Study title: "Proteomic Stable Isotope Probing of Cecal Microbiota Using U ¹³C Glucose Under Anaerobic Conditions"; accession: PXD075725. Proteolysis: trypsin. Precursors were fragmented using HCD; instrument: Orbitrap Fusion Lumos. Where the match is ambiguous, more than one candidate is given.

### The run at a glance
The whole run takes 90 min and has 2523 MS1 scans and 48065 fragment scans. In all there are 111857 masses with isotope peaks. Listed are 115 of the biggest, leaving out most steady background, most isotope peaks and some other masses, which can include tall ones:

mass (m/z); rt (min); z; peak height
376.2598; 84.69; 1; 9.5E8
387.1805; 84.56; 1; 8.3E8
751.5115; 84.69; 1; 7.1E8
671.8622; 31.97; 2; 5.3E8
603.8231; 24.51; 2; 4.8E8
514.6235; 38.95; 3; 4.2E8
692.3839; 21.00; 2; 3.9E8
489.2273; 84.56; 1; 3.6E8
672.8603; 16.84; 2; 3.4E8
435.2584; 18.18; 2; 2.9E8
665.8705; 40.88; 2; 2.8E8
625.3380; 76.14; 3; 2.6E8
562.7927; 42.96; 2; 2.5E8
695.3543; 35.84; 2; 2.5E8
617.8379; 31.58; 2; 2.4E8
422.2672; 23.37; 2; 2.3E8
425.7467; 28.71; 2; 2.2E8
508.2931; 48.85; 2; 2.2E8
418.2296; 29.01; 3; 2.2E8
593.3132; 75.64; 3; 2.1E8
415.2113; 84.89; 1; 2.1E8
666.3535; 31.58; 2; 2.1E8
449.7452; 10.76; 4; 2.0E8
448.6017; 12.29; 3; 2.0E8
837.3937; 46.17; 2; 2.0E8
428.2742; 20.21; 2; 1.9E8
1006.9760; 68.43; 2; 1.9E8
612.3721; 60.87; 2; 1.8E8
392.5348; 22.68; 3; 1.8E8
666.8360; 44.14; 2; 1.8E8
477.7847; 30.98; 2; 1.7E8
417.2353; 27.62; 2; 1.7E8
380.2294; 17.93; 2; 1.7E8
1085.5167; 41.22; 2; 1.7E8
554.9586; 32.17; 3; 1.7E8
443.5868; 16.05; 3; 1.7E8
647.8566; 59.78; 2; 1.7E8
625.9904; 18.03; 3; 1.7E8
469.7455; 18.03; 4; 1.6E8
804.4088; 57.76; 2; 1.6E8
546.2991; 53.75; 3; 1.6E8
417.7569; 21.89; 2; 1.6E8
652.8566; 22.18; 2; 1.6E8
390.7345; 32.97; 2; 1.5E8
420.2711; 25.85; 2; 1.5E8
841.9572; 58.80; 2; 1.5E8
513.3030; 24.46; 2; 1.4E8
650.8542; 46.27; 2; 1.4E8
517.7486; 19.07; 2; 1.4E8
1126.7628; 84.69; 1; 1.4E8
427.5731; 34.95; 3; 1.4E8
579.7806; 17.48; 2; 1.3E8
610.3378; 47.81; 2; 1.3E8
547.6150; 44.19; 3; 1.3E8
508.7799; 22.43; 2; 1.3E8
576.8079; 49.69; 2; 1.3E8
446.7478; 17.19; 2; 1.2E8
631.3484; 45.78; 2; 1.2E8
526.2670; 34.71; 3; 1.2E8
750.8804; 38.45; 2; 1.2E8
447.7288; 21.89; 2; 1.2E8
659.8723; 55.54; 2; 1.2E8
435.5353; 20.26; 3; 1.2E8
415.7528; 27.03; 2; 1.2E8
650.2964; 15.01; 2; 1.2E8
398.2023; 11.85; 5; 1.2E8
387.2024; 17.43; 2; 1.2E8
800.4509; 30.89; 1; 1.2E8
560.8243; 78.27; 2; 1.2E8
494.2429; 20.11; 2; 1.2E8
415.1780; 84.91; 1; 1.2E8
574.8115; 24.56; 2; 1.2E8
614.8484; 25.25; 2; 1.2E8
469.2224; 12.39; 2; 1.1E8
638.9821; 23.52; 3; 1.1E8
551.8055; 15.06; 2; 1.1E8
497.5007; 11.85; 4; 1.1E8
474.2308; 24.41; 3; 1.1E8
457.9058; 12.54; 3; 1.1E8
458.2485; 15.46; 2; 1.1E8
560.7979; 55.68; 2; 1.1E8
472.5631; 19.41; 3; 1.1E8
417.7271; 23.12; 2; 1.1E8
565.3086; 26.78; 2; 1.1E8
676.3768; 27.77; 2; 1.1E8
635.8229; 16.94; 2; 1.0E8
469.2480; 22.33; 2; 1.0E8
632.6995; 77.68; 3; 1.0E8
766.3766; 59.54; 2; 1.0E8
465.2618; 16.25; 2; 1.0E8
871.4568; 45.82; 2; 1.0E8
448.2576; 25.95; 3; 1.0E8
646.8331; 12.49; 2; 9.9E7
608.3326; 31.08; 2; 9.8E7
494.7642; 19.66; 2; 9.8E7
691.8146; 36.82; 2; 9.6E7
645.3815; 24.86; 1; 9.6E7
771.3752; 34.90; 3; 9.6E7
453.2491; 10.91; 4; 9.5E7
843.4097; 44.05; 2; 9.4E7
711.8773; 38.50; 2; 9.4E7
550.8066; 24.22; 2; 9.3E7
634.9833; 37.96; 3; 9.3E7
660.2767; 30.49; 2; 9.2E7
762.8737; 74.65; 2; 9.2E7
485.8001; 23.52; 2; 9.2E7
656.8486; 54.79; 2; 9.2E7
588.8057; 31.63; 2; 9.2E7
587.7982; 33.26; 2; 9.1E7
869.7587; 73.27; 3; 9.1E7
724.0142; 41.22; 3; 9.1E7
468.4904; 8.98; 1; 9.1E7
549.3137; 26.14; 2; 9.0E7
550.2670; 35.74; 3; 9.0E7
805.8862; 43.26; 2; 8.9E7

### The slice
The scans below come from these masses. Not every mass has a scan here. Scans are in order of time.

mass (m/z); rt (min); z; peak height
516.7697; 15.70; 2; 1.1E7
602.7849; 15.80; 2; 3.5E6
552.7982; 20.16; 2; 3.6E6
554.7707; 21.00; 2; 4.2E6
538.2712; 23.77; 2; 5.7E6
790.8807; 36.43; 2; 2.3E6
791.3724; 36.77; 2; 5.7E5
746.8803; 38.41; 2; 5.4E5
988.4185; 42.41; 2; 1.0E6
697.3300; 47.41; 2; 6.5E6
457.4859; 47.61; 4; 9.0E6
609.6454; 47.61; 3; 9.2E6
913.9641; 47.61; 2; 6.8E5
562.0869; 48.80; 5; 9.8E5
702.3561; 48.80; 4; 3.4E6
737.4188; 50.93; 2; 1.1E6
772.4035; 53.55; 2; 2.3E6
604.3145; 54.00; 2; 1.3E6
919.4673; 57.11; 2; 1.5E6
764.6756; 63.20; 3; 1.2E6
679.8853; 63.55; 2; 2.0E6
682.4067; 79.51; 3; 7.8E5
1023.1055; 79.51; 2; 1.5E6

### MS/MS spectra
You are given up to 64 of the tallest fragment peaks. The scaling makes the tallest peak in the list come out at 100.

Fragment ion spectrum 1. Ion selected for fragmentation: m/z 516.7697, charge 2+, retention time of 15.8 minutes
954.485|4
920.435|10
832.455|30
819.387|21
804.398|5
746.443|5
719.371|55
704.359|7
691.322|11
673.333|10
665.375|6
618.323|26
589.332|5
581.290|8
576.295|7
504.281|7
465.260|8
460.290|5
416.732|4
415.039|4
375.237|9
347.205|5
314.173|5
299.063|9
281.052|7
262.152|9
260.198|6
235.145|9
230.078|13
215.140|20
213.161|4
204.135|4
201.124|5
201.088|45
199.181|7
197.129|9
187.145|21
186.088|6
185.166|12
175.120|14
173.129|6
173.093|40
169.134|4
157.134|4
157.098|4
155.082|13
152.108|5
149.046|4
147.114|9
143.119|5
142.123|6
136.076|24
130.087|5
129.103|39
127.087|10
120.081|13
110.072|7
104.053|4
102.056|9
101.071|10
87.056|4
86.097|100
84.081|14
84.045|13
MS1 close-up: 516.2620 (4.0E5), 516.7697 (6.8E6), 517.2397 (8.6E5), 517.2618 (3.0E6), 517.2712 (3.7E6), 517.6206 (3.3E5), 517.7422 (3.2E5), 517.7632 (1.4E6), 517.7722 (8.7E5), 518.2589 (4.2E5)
Peak annotations: imm E-H2O (84.045), imm L/I (86.097), imm N (87.056), imm E (102.056), a2 (173.093), int IS-CO (173.129), y1 (175.120), int IT-CO (187.145), int IT-H2O (197.129), b2 (201.088), int IS (201.124), int IT (215.140), y2 (262.152), b3 (314.173), y3 (375.237), y7^2 (416.732), y4 (504.281), y5 (618.323), y6 (719.371), y7 (832.455)
Best hit: AEITNEISR [99%]

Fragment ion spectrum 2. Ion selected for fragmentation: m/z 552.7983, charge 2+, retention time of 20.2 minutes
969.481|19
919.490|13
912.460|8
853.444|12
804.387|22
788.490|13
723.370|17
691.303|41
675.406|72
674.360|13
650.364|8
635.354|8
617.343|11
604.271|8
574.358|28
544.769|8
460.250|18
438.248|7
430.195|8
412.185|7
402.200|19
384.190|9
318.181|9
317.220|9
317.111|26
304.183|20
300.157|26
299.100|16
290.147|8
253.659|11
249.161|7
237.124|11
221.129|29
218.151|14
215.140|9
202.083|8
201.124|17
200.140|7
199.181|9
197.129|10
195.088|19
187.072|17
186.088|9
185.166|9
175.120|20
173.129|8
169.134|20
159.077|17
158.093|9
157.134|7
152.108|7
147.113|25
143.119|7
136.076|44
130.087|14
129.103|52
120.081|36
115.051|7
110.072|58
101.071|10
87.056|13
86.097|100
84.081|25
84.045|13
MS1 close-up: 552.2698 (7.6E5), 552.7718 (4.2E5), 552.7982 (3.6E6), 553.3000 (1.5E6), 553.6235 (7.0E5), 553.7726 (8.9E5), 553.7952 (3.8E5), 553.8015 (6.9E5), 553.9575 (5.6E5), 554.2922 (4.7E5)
Peak annotations: imm K-NH3 (84.081), imm L/I (86.097), a2 (87.056), b2 (115.051), y1-H2O (129.103), y1-NH3 (130.087), y1 (147.113), y2-H2O (200.140), y2-NH3 (201.124), b3 (202.083), y2 (218.151), b4-H2O (299.100), b4 (317.111), y3 (317.220), a5 (402.200), b5-H2O (412.185), b5 (430.195), y6 (574.358), y7 (675.406), y8 (788.490)
Best hit: GGSDITGSIVAK [99%]

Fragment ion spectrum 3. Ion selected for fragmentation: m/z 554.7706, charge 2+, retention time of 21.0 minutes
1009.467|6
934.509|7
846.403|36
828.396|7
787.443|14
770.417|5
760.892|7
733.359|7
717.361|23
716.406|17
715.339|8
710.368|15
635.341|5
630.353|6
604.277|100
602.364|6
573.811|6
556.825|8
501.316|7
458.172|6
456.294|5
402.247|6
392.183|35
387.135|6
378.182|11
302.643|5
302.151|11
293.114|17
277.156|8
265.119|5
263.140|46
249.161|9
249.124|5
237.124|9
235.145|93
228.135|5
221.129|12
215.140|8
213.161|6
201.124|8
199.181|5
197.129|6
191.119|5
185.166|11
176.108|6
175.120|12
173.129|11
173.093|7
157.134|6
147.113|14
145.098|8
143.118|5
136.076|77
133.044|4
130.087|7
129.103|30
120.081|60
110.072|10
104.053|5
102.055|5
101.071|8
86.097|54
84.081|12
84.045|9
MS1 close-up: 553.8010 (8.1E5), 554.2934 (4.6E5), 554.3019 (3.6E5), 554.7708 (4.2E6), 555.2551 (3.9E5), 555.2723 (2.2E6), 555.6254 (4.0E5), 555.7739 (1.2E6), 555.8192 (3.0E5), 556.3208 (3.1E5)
Peak annotations: imm E-H2O (84.045), imm K-NH3 (84.081), imm L/I (86.097), imm E (102.055), y1-H2O (129.103), y1-NH3 (130.087), imm C(cam) (133.044), imm Y (136.076), y1 (147.113), y2-NH3 (201.124), a2 (235.145), b2 (263.140), int YE-CO (265.119), int YE (293.114), y5^2 (302.643), y3 (378.182), int PEC[Carbamidomethyl] (387.135), b3 (392.183), int PEC[Carbamidomethyl]A (458.172), y5 (604.277), y6 (717.361), y7-H2O (828.396), y7 (846.403), y8 (1009.467)
Best hit: VYEIPEC[Carbamidomethyl]AK [99%]

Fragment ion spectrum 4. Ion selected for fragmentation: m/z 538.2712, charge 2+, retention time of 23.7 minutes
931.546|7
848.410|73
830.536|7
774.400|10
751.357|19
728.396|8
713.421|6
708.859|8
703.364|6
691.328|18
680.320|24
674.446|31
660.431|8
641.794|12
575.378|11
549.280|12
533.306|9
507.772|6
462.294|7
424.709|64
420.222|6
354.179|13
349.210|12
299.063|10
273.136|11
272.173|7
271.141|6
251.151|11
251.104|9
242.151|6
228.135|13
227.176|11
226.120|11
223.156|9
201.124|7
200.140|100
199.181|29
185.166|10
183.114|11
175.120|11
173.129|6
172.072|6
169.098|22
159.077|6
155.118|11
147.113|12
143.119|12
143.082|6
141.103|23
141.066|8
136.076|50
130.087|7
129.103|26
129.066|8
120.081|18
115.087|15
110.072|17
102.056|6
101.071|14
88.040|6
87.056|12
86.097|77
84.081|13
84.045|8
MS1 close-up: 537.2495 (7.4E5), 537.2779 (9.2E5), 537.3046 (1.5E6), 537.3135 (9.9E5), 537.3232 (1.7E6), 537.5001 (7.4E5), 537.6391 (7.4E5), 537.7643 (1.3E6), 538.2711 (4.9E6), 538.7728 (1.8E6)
Peak annotations: imm L/I (86.097), a1 (87.056), imm Y (136.076), int PA-CO (141.103), int PA (169.098), y1 (175.120), a2 (200.140), b2 (228.135), y2 (272.173), y7^2 (424.709), y4 (549.280), y5 (680.320), y6 (751.357), y7 (848.410)
Best hit: NIPAMYNPR [99%]

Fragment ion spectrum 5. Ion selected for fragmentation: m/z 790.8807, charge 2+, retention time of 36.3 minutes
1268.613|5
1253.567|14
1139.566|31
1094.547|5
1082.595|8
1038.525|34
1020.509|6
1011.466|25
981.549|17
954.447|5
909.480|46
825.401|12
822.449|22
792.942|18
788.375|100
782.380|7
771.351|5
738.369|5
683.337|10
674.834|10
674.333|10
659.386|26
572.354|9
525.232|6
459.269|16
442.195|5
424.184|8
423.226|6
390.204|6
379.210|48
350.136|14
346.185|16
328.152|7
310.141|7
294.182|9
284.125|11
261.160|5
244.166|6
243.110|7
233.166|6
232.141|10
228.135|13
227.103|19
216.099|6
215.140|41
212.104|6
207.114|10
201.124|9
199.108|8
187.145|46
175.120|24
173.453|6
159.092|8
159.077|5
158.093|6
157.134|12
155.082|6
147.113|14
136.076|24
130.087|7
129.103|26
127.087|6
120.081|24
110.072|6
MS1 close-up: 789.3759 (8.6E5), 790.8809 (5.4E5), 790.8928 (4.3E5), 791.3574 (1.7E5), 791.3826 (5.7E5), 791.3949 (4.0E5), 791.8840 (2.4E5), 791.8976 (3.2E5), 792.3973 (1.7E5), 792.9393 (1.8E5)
Peak annotations: imm Y (136.076), y1-NH3 (158.093), b2 (159.077), y1 (175.120), int GGP (212.104), b3 (216.099), y2 (232.141), int GPE (284.125), int PET-H2O (310.141), int PET (328.152), y3 (346.185), b5-H2O (424.184), b5 (442.195), y4 (459.269), b6-H2O (525.232), y5 (572.354), y6 (659.386), y12-H2O^2 (674.333), y12-H2O^2 iso1 (674.834), y12^2 (683.337), y7 (822.449), y8 (909.480), y9-H2O (1020.509), y9 (1038.525), y10 (1139.566), y11 (1268.613)
Best hit: TGGPETESYSLLNGR [99%]

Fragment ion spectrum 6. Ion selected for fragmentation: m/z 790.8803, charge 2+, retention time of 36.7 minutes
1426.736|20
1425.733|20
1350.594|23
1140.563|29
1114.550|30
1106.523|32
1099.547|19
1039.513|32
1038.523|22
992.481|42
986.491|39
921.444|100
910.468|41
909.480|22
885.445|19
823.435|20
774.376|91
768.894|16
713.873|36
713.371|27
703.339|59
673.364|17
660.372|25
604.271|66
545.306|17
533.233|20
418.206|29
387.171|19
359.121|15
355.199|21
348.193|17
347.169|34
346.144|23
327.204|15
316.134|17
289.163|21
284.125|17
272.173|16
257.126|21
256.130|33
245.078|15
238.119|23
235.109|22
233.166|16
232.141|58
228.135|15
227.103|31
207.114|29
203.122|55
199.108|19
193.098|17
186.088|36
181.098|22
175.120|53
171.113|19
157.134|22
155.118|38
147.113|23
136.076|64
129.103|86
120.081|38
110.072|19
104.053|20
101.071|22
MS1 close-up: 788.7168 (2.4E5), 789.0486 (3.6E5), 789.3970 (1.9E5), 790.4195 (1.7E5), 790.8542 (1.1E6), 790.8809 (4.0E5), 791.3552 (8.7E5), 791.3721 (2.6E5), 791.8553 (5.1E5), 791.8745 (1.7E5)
Same precursor as scan 5 and at about the same time. Recurring here: scan 5's y1, y2, y8 and y9.
Peak annotations: imm Y (136.076), y1 (175.120), y2 (232.141), y13-NH3^2 (703.339), y8 (909.480), y9 (1038.523)
Best hit: TGGPETESYSLLNGR [90%]
Likely co-fragmented peptide: VMDENAFAVADENR, 2+, precursor 790.85. Ions: y2 (289.163), b3 (346.144), y3 (418.206), y4 (533.233), y5 (604.271), y7 (774.376), y8 (921.444), y9 (992.481), y10 (1106.523), y12 (1350.594)

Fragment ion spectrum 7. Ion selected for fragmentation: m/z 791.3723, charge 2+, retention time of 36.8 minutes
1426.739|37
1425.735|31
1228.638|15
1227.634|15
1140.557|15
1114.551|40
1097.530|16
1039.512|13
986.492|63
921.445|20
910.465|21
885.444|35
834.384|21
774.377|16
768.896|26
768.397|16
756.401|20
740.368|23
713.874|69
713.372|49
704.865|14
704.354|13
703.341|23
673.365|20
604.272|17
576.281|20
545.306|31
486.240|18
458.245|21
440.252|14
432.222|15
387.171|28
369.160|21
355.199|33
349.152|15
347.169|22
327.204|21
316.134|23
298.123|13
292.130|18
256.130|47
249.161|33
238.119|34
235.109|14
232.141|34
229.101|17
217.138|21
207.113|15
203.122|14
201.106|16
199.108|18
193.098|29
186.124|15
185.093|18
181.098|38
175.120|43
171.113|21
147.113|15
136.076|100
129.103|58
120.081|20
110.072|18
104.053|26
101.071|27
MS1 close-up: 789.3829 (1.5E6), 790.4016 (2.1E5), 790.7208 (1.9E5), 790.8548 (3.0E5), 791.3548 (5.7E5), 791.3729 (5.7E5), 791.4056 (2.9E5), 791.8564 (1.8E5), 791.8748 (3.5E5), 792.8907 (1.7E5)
Compared with scan 5, the neutral mass is about 0.98 Da heavier. The peaks in common include that scan's y1 and y2. Moved by the same mass: that scan's y3 to 347.169, y8 to 910.465, y9 to 1039.512, y10 to 1140.557.
Peak annotations: imm Y (136.076), y1 (175.120), y2 (232.141), y3 (347.169), y13-H2O^2 (703.341), y8 (910.465), y9 (1039.512), y10 (1140.557)
Best hit: TGGPETESYSLLN[Deamidated]GR [70%] / something else [30%]

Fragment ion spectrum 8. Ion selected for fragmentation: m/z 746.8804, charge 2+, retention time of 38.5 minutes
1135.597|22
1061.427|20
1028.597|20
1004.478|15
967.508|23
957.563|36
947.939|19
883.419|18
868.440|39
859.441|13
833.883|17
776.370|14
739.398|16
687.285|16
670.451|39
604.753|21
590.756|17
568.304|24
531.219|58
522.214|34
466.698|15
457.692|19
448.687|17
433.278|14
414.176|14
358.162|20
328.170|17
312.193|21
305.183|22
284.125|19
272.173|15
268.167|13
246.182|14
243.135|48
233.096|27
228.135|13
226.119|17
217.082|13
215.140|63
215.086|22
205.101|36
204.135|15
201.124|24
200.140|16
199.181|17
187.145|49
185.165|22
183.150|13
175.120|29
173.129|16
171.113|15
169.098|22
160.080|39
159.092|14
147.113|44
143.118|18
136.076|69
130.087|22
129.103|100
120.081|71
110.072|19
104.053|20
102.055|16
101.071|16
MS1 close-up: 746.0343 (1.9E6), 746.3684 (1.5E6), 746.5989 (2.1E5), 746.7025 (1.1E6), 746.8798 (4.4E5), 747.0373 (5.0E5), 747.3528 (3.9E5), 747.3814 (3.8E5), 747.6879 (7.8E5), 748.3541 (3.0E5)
Peak annotations: imm E (102.055), y1-H2O (129.103), y1-NH3 (130.087), imm Y (136.076), y1 (147.113), y2-H2O (200.140), y2-NH3 (201.124), a2 (215.140), b2 (243.135), int PAV (268.167), int DPA (284.125), b3 (358.162), y11^2 (568.304), y7 (739.398), y8 (868.440), y9 (967.508), y11 (1135.597)
Best hit: LEDPAVETSYIGAK [90%]
Likely co-fragmented peptide: YRDHDGTSEFAGTEPLTIVK, 3+, precursor 746.03. Ions: y2 (246.182), y6 (670.451), b5 (687.285), y9 (957.563), y10 (1028.597), b9 (1061.427)

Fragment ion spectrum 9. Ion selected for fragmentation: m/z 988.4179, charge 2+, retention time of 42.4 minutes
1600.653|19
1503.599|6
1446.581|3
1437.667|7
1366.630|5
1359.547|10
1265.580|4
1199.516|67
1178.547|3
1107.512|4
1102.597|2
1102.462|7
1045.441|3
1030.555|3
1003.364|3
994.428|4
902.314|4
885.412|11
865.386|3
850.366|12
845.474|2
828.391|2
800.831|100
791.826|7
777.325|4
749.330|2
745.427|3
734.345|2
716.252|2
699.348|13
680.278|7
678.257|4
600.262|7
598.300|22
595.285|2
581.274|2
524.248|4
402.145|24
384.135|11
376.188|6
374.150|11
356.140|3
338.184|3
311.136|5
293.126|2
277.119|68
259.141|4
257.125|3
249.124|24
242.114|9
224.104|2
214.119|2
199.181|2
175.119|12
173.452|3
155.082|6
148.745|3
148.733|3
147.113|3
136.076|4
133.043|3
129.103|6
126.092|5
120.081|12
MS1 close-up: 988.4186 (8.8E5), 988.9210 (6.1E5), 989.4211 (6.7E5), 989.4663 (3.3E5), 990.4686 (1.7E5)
Peak annotations: imm F (120.081), imm C(cam) (133.043), imm Y (136.076), int PG (155.082), y1 (175.119), int PGS-H2O (224.104), int PGS (242.114), a2 (249.124), b2 (277.119), y2 (338.184), b3 (376.188), int PGSC[Carbamidomethyl] (402.145), y4-NH3 (581.274), y4 (598.300), y10^2 (600.262), y11^2 (680.278), y5 (699.348), a7 (749.330), b7 (777.325), y14-H2O^2 (791.826), y14^2 (800.831), y6 (828.391), y15^2 (850.366), y7 (885.412), y8 (1045.441), y9 (1102.462), y10 (1199.516), y11 (1359.547), y12 (1446.581), y13 (1503.599), y14 (1600.653)
Best hit: FEVPGSC[Carbamidomethyl]PGC[Carbamidomethyl]GETPYYR [99%]

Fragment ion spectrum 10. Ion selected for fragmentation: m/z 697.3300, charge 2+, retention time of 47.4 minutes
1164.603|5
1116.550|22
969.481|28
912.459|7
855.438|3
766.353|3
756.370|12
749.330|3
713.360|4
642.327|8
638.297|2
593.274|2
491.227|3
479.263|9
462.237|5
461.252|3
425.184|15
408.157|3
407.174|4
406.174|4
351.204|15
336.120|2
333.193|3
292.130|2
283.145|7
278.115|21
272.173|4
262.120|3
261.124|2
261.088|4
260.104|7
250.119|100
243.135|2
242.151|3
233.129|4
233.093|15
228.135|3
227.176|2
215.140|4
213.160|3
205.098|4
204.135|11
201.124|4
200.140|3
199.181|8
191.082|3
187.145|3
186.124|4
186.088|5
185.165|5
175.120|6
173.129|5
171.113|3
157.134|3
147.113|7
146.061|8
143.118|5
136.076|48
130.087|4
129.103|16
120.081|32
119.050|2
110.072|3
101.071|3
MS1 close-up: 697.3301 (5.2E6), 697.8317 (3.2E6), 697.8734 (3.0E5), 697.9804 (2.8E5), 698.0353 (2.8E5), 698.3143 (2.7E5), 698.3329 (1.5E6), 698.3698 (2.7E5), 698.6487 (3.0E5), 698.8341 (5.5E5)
Peak annotations: imm Q (101.071), imm F (120.081), y1-H2O (129.103), y1-NH3 (130.087), imm Y (136.076), y1 (147.113), y2-H2O (186.124), y2 (204.135), int FG (205.098), a2 (250.119), b2-H2O (260.104), b2-NH3 (261.088), int FGG (262.120), b2 (278.115), int YQ (292.130), y3-H2O (333.193), y3 (351.204), int NYQ (406.174), b3-H2O (407.174), b3-NH3 (408.157), b3 (425.184), y4-H2O (461.252), y4-NH3 (462.237), y4 (479.263), b6 (638.297), y5 (642.327), y6 (756.370), y7 (855.438), y8 (912.459), y9 (969.481), y10 (1116.550)
Best hit: NYFGGVNYQFGK [99%]

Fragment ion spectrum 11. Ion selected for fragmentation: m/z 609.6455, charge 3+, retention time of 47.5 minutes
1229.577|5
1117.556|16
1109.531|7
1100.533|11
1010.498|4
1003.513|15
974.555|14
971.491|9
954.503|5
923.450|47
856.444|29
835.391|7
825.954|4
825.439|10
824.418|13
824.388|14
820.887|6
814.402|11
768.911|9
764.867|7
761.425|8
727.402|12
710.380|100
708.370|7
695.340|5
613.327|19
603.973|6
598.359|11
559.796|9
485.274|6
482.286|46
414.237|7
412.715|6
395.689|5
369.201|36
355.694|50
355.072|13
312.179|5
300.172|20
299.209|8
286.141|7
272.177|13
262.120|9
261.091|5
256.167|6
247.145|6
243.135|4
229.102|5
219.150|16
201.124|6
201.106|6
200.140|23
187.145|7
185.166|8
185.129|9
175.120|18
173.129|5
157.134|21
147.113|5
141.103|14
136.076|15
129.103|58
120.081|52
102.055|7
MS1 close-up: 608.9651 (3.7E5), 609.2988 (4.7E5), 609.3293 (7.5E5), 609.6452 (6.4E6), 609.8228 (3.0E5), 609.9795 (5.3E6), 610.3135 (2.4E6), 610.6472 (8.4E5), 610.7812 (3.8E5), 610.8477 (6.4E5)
Peak annotations: imm E (102.055), imm F (120.081), b3-H2O^2 (141.103), int AL-CO (157.134), y1 (175.120), int AL (185.129), b2 (200.140), int PM-CO (201.106), int PM (229.102), int LE (243.135), int FN (262.120), int VDA (286.141), b3 (299.209), y2 (312.179), y6^2 (355.694), y3 (369.201), y7^2 (412.715), b4 (414.237), y4 (482.286), b5 (485.274), b6 (598.359), p-NH3^3 (603.973), y5 (613.327), y6 (710.380), b7 (727.402), y13^2 (764.867), y14^2 (814.402), y7 (824.418), b8 (856.444), y8 (971.491), b9 (1003.513), y9 (1100.533), b10 (1117.556), y10 (1229.577)
Best hit: AKVDALEEFNPMLGHR [99%]

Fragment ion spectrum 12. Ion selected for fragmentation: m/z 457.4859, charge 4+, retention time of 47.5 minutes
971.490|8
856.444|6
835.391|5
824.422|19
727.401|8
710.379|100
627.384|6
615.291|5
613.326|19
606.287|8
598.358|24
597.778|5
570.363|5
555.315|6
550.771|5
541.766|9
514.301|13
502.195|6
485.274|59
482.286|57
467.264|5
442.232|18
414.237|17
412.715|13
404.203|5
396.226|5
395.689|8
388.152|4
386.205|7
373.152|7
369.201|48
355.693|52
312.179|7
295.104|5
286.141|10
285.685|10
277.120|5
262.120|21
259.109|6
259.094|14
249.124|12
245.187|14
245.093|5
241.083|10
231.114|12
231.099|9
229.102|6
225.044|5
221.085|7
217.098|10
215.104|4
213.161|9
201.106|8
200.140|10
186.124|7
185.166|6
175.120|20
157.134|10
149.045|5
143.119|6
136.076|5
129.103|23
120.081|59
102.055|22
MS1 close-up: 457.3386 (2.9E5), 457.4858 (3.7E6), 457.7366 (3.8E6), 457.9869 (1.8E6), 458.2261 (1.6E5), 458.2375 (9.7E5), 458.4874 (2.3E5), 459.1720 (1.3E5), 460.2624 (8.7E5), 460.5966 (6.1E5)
The same neutral mass as scan 11, in a different charge state and at about the same time. The peaks in common include scan 11's y3, y4, y5, y6, y6^2, y7, y7^2 and y8.
Peak annotations: imm E (102.055), imm F (120.081), y1 (175.120), b2 (200.140), int PM-CO (201.106), int VD (215.104), int PM (229.102), int EE-CO (231.099), int EE-H2O (241.083), int EF-CO (249.124), int EE (259.094), int EF-H2O (259.109), int FN (262.120), int EF (277.120), int VDA (286.141), y2 (312.179), y6^2 (355.693), y3 (369.201), b4-H2O (396.226), y7-NH3^2 (404.203), y7^2 (412.715), b4 (414.237), b5-H2O (467.264), y4 (482.286), b5 (485.274), y9-H2O^2 (541.766), y9^2 (550.771), a6 (570.363), b6 (598.358), y10-H2O^2 (606.287), y5 (613.326), y10^2 (615.291), y6 (710.379), b7 (727.401), y7 (824.422), b8 (856.444), y8 (971.490)
Best hit: AKVDALEEFNPMLGHR [99%]

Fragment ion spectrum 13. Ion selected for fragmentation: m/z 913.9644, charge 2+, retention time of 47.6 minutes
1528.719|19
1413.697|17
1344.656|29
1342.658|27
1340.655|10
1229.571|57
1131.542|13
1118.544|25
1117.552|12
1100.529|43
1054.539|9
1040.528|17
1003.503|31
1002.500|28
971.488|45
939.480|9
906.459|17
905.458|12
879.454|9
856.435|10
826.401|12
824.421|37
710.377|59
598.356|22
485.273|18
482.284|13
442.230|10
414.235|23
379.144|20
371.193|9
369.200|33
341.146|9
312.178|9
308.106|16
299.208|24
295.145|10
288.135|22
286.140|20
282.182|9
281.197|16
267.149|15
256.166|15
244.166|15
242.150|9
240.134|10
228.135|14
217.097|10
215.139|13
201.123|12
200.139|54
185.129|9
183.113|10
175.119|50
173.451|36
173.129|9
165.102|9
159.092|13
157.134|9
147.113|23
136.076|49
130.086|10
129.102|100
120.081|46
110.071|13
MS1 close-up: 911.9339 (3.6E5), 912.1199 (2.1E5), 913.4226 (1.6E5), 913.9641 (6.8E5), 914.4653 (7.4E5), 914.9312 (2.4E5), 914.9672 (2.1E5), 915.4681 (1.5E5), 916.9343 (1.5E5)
The same neutral mass as scan 12, in a different charge state and at about the same time. The peaks in common include that scan's b8, y1, y2, y3, y4, y6, y7 and y8.
Peak annotations: imm H (110.071), imm F (120.081), int AL-CO (157.134), y1 (175.119), b2-NH3 (183.113), int AL (185.129), b2 (200.139), b3-H2O (281.197), b3-NH3 (282.182), int VDA (286.140), b3 (299.208), y2 (312.178), y3 (369.200), b4 (414.235), y4 (482.284), b5 (485.273), b6 (598.356), y6 (710.377), y7 (824.421), b8 (856.435), p-NH3^2 (905.458), y8 (971.488), b9 (1003.503), y9 (1100.529), b10 (1117.552), y10 (1229.571), y11 (1342.658), y12 (1413.697), y13 (1528.719)
Best hit: AKVDALEEFNPMLGHR [99%]

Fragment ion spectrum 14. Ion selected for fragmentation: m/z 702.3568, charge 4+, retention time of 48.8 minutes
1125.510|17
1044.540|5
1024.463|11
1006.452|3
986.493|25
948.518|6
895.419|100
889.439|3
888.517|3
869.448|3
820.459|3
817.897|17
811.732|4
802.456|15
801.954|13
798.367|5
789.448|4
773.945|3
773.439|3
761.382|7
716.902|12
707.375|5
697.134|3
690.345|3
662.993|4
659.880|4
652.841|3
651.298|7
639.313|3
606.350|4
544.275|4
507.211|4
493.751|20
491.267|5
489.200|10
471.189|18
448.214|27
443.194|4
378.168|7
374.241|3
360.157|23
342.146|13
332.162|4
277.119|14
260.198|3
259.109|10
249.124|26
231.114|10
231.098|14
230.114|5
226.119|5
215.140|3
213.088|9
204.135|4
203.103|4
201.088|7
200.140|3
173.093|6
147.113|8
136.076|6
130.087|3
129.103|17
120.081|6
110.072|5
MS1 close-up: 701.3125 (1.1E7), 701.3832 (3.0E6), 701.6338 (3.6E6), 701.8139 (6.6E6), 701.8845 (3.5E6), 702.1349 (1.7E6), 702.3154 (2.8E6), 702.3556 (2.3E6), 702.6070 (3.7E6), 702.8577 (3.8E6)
Peak annotations: imm H (110.072), imm F (120.081), y1-H2O (129.103), y1-NH3 (130.087), imm Y (136.076), y1 (147.113), a2 (173.093), b2 (201.088), y2 (204.135), b5-H2O^2 (249.124), y4 (374.241), b18^3 (639.313), b19^3 (662.993), y7-NH3 (690.345), y7 (707.375), y8-H2O (802.456), b23^3 (811.732), y16^2 (817.897), y8 (820.459), y25^3 (869.448), y10 (948.518), b10 (1044.540)
Best hit: AEADKFPTLAKPDSSYHGAIFADVAGK [90%]
Likely co-fragmented peptide: EFTEPFC[Carbamidomethyl]C[Carbamidomethyl]ALK, 2+, precursor 701.31. Ions: y2 (260.198), b2 (277.119), b3 (378.168), y4 (491.267), b4 (507.211), y5 (651.298), y6 (798.367), y7 (895.419), y8 (1024.463), y9 (1125.510)

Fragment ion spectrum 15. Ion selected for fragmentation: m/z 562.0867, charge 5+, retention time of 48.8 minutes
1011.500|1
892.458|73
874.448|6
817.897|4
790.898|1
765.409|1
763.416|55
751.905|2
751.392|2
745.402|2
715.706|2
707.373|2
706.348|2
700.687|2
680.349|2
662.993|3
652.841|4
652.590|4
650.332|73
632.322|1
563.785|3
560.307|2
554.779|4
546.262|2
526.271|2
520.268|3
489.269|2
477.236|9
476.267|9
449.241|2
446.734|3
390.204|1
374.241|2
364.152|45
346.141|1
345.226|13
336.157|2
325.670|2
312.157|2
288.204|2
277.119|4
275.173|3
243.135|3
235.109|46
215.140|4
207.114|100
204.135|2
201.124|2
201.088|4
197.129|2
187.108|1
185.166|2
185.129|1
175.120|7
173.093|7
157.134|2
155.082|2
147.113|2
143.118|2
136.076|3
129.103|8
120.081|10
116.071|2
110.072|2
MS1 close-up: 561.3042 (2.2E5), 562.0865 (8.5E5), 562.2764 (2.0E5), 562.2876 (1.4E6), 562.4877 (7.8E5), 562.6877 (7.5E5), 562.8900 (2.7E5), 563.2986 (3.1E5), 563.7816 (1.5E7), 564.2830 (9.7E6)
Same neutral mass as scan 14, at another charge and at about the same time. Shared peaks include that scan's b2, b19^3, y1, y2, y4, y7 and y16^2.
Peak annotations: imm H (110.072), imm F (120.081), y1-H2O (129.103), imm Y (136.076), y1 (147.113), a2 (173.093), y2-NH3 (187.108), b2 (201.088), y2 (204.135), y3 (275.173), y4 (374.241), y5 (489.269), b15^3 (520.268), y6 (560.307), b19^3 (662.993), b20^3 (700.687), y7 (707.373), y21^3 (715.706), y16^2 (817.897)
Best hit: AEADKFPTLAKPDSSYHGAIFADVAGK [90%]

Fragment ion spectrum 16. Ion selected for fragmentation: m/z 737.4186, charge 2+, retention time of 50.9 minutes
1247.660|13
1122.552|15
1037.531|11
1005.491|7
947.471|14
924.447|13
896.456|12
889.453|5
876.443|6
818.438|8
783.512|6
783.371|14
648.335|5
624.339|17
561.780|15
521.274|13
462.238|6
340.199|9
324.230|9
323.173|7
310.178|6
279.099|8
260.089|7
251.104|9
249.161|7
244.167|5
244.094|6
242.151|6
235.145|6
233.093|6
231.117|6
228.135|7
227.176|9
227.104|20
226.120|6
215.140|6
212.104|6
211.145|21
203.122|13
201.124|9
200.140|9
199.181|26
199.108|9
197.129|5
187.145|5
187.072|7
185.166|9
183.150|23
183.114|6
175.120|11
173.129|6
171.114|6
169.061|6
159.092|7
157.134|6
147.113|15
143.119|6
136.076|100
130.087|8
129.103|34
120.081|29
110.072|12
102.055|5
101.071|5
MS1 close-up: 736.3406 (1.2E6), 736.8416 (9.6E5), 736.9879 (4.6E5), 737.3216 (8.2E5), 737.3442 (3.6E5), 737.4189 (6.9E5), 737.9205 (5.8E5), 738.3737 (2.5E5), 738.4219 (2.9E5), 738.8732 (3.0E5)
Peak annotations: imm Y (136.076), a2 (199.181), b2 (227.176), y2 (310.178), b3 (324.230), int PNK (340.199), y4 (521.274), y11^2 (624.339), y8 (924.447), y9 (1037.531), y11 (1247.660)
Best hit: LLPLINTSTPNKY [99%]

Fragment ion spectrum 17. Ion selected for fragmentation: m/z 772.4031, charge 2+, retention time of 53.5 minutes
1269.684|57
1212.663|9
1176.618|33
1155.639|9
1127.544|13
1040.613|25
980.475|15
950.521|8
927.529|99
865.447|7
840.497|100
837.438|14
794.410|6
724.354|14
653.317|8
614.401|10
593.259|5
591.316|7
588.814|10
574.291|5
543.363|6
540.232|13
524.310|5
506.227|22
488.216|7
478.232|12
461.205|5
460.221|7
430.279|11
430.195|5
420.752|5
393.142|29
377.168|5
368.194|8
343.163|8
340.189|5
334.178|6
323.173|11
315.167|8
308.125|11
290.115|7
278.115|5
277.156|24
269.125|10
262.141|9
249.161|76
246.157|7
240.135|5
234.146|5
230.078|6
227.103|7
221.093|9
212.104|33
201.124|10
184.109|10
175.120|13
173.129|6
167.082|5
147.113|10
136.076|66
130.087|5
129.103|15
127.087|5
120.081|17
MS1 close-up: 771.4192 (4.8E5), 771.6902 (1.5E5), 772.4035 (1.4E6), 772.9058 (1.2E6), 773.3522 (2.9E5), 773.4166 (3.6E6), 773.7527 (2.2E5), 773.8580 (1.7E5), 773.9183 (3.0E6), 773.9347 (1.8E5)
Peak annotations: a2 (129.103), y1-NH3 (130.087), imm Y (136.076), y1 (147.113), y2 (262.141), int GPN (269.125), int PEI (340.189), b4 (368.194), y3 (377.168), int PEIIA (524.310), y4 (540.232), y10^2 (588.814), y5 (653.317), y6 (724.354), y7 (837.438), y8 (950.521), y10 (1176.618)
Best hit: VGPNPEIIAIYDDK [99%]

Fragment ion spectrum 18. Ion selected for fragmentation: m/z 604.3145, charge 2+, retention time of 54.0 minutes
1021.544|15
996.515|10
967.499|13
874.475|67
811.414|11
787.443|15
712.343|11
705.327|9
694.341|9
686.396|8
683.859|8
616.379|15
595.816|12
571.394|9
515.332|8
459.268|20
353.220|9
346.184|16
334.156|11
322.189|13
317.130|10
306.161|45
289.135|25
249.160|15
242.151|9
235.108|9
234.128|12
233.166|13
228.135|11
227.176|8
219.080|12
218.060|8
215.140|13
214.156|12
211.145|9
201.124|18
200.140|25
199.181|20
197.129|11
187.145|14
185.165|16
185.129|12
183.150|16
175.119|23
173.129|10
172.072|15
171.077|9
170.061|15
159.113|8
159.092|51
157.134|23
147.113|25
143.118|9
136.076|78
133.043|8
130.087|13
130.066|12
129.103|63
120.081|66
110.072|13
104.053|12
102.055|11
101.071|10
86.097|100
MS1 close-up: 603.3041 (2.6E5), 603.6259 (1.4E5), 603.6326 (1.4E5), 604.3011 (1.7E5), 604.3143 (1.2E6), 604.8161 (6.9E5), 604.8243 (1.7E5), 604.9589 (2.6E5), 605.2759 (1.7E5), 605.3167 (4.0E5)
Peak annotations: imm L/I (86.097), imm F (120.081), imm W (159.092), y1 (175.119), a2 (306.161), b2 (334.156), y3 (346.184), y4 (459.268), y6 (686.396), y7 (787.443), y8 (874.475), y9 (1021.544)
Best hit: WFSTNILGNR [99%]

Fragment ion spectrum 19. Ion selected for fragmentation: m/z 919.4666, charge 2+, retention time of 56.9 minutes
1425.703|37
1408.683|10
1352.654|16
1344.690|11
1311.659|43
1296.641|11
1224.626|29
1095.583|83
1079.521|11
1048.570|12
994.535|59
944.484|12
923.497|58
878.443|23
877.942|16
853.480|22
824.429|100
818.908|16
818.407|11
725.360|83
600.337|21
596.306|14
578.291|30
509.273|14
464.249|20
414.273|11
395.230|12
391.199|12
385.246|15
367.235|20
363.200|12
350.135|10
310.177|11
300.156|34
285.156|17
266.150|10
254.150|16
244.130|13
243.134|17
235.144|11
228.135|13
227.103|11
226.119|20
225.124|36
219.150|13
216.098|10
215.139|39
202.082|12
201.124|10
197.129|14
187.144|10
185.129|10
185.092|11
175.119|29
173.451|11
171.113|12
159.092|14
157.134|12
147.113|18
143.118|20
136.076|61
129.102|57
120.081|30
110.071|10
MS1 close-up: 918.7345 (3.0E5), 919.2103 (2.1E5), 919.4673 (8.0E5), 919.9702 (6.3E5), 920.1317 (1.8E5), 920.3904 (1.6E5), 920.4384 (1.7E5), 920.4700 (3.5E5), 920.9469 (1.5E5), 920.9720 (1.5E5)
Peak annotations: imm F (120.081), int LG-CO (143.118), int LG (171.113), y1 (175.119), int NS (202.082), a2 (215.139), int NT (216.098), b2-H2O (225.124), int LN (228.135), b2 (243.134), int GLN (285.156), b3 (300.156), y3 (363.200), b4-H2O (395.230), y4 (464.249), b5-H2O (509.273), y5 (578.291), b6-H2O (596.306), y6 (725.360), y7 (824.429), y8 (923.497), y9 (994.535), y10 (1095.583), y11 (1224.626), y12 (1311.659), y13-NH3 (1408.683), y13 (1425.703)
Best hit: ELGLNSETAVVFNTTSR [99%]

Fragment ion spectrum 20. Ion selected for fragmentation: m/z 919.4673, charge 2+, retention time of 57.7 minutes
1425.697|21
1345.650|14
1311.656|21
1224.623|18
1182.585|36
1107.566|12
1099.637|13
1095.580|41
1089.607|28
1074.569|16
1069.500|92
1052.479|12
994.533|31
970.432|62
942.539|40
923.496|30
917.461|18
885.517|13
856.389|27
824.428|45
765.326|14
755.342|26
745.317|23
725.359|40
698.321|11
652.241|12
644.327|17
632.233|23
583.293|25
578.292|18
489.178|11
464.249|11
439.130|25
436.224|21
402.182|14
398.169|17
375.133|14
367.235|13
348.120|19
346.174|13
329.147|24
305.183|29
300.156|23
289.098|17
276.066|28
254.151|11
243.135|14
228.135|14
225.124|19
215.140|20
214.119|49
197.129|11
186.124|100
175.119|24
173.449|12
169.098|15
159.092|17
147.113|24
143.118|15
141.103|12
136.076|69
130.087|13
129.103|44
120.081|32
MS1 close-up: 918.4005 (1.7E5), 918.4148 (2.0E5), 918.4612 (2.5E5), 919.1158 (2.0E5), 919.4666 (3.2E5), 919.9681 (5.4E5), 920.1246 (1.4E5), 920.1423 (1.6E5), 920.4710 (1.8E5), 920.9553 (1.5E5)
Same precursor as scan 19. The peaks in common include scan 19's y6, y7, y8, y9, y10, y11, y12 and y13.
Peak annotations: imm F (120.081), y1 (175.119), a2 (215.140), b2-H2O (225.124), b2 (243.135), b3 (300.156), y3-NH3 (346.174), y4 (464.249), y5 (578.292), y6 (725.359), y7 (824.428), y8 (923.496), y9 (994.533), y10 (1095.580), y11 (1224.623), y12 (1311.656), y13 (1425.697)
Best hit: ELGLNSETAVVFNTTSR [99%]

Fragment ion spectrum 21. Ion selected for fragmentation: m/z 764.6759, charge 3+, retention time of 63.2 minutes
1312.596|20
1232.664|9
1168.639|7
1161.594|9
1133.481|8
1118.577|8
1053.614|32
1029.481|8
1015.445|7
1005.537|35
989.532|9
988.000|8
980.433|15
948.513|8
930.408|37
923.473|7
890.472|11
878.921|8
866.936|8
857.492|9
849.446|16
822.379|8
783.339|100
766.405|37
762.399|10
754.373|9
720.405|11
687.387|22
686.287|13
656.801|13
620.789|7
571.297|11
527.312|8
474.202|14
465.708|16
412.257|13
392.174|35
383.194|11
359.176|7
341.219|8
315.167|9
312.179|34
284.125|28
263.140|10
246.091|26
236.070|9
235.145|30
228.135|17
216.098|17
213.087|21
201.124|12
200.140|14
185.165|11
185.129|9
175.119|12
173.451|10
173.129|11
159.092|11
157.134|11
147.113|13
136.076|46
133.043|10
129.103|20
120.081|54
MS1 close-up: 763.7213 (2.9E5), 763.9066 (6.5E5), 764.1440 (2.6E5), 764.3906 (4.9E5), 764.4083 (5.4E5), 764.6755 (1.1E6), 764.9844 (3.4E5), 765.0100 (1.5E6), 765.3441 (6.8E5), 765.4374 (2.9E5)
Peak annotations: imm F (120.081), imm C(cam) (133.043), imm Y (136.076), imm W (159.092), y1 (175.119), int PD (213.087), a2 (235.145), b2 (263.140), int PDA (284.125), y2 (312.179), int PDAV (383.194), y7^2 (392.174), y8^2 (465.708), y12^2 (656.801), y6 (686.287), y7 (783.339), y8 (930.408), b8 (980.433), y18^2 (1015.445), y9 (1029.481), y12 (1312.596)
Best hit: YVC[Carbamidomethyl]SNGWLPDAVFPGSDDHR [90%]

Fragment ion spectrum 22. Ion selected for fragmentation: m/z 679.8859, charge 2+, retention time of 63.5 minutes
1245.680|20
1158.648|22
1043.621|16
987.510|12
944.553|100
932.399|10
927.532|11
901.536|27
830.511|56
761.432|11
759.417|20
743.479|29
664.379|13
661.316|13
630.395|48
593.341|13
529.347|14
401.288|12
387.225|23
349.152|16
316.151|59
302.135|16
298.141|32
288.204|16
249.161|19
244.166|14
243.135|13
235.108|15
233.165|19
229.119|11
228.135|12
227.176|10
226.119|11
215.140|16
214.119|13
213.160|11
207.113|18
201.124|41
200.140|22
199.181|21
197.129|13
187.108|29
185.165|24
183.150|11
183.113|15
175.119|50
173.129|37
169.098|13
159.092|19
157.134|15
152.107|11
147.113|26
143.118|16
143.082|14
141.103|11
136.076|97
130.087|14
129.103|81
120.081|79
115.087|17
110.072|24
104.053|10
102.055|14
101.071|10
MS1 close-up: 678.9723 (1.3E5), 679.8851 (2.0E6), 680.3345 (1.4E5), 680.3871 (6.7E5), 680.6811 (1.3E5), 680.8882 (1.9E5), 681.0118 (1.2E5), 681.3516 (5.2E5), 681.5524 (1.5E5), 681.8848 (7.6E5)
Peak annotations: imm Q (101.071), a2 (173.129), y1 (175.119), b2-H2O (183.113), b2 (201.124), y2 (288.204), b3-H2O (298.141), int SDV (302.135), b3 (316.151), y3 (401.288), y4 (529.347), y5 (630.395), y6 (743.479), y7 (830.511), y8-NH3 (927.532), y8 (944.553), y9 (1043.621), y10 (1158.648), y11 (1245.680)
Best hit: ISDVNSLTQLLR [99%]

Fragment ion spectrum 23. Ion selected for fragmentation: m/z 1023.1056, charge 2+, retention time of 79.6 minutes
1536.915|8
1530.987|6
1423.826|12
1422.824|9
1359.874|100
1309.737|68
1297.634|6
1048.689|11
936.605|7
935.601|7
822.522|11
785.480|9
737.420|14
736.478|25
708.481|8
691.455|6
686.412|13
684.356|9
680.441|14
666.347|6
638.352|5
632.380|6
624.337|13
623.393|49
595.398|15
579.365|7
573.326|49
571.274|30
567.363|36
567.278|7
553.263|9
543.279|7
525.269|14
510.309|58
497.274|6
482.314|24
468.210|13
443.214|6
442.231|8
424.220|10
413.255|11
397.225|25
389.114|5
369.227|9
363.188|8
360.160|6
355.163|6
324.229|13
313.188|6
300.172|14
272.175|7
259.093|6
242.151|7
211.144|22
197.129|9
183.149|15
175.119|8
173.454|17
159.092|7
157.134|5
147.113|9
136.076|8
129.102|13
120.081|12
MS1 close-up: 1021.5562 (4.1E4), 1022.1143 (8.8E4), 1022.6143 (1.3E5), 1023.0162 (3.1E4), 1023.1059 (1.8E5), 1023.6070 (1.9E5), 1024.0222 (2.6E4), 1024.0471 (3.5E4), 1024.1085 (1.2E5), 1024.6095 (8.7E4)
Peak annotations: y1-H2O (129.102), y1 (147.113), imm W (159.092), a2 (183.149), b2 (211.144), b3 (324.229), int PEQ (355.163), y3 (363.188), int PLW (397.225), int LWL (413.255), a4 (482.314), b4 (510.309), int PEQAV (525.269), y5 (573.326), a5 (595.398), b5 (623.393), int PEQAVV (624.337), y6 (686.412), a6 (708.481), b6 (736.478), y7 (785.480), y12 (1309.737), y13 (1422.824), y13 iso1 (1423.826)
Best hit: LPLWLIPEQAVVLPISEK [99%]
Likely co-fragmented peptide: AIEEAGIPTIIIAALPPVVR, 2+, precursor 1022.11. Ions: y1 (175.119), b4 (443.214), y5 (567.363), b6 (571.274), b7 (684.356), y8 (822.522), y9 (935.601), y10 (1048.689), y13 (1359.874)

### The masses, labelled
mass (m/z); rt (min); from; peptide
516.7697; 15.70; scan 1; AEITNEISR
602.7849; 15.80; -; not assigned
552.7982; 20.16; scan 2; GGSDITGSIVAK
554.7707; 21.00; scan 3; VYEIPEC[Carbamidomethyl]AK
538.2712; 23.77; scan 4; NIPAMYNPR
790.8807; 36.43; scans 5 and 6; TGGPETESYSLLNGR
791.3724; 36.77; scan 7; TGGPETESYSLLN[Deamidated]GR (uncertain)
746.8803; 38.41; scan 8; LEDPAVETSYIGAK
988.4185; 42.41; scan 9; FEVPGSC[Carbamidomethyl]PGC[Carbamidomethyl]GETPYYR
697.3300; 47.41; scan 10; NYFGGVNYQFGK
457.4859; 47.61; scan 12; AKVDALEEFNPMLGHR
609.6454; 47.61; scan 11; AKVDALEEFNPMLGHR
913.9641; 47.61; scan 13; AKVDALEEFNPMLGHR
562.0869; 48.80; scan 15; AEADKFPTLAKPDSSYHGAIFADVAGK
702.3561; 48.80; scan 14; AEADKFPTLAKPDSSYHGAIFADVAGK
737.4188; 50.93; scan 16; LLPLINTSTPNKY
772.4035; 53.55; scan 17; VGPNPEIIAIYDDK
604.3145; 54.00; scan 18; WFSTNILGNR
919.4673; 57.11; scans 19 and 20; ELGLNSETAVVFNTTSR
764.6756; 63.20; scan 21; YVC[Carbamidomethyl]SNGWLPDAVFPGSDDHR
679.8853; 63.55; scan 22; ISDVNSLTQLLR
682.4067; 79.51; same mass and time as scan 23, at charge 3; LPLWLIPEQAVVLPISEK
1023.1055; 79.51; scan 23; LPLWLIPEQAVVLPISEK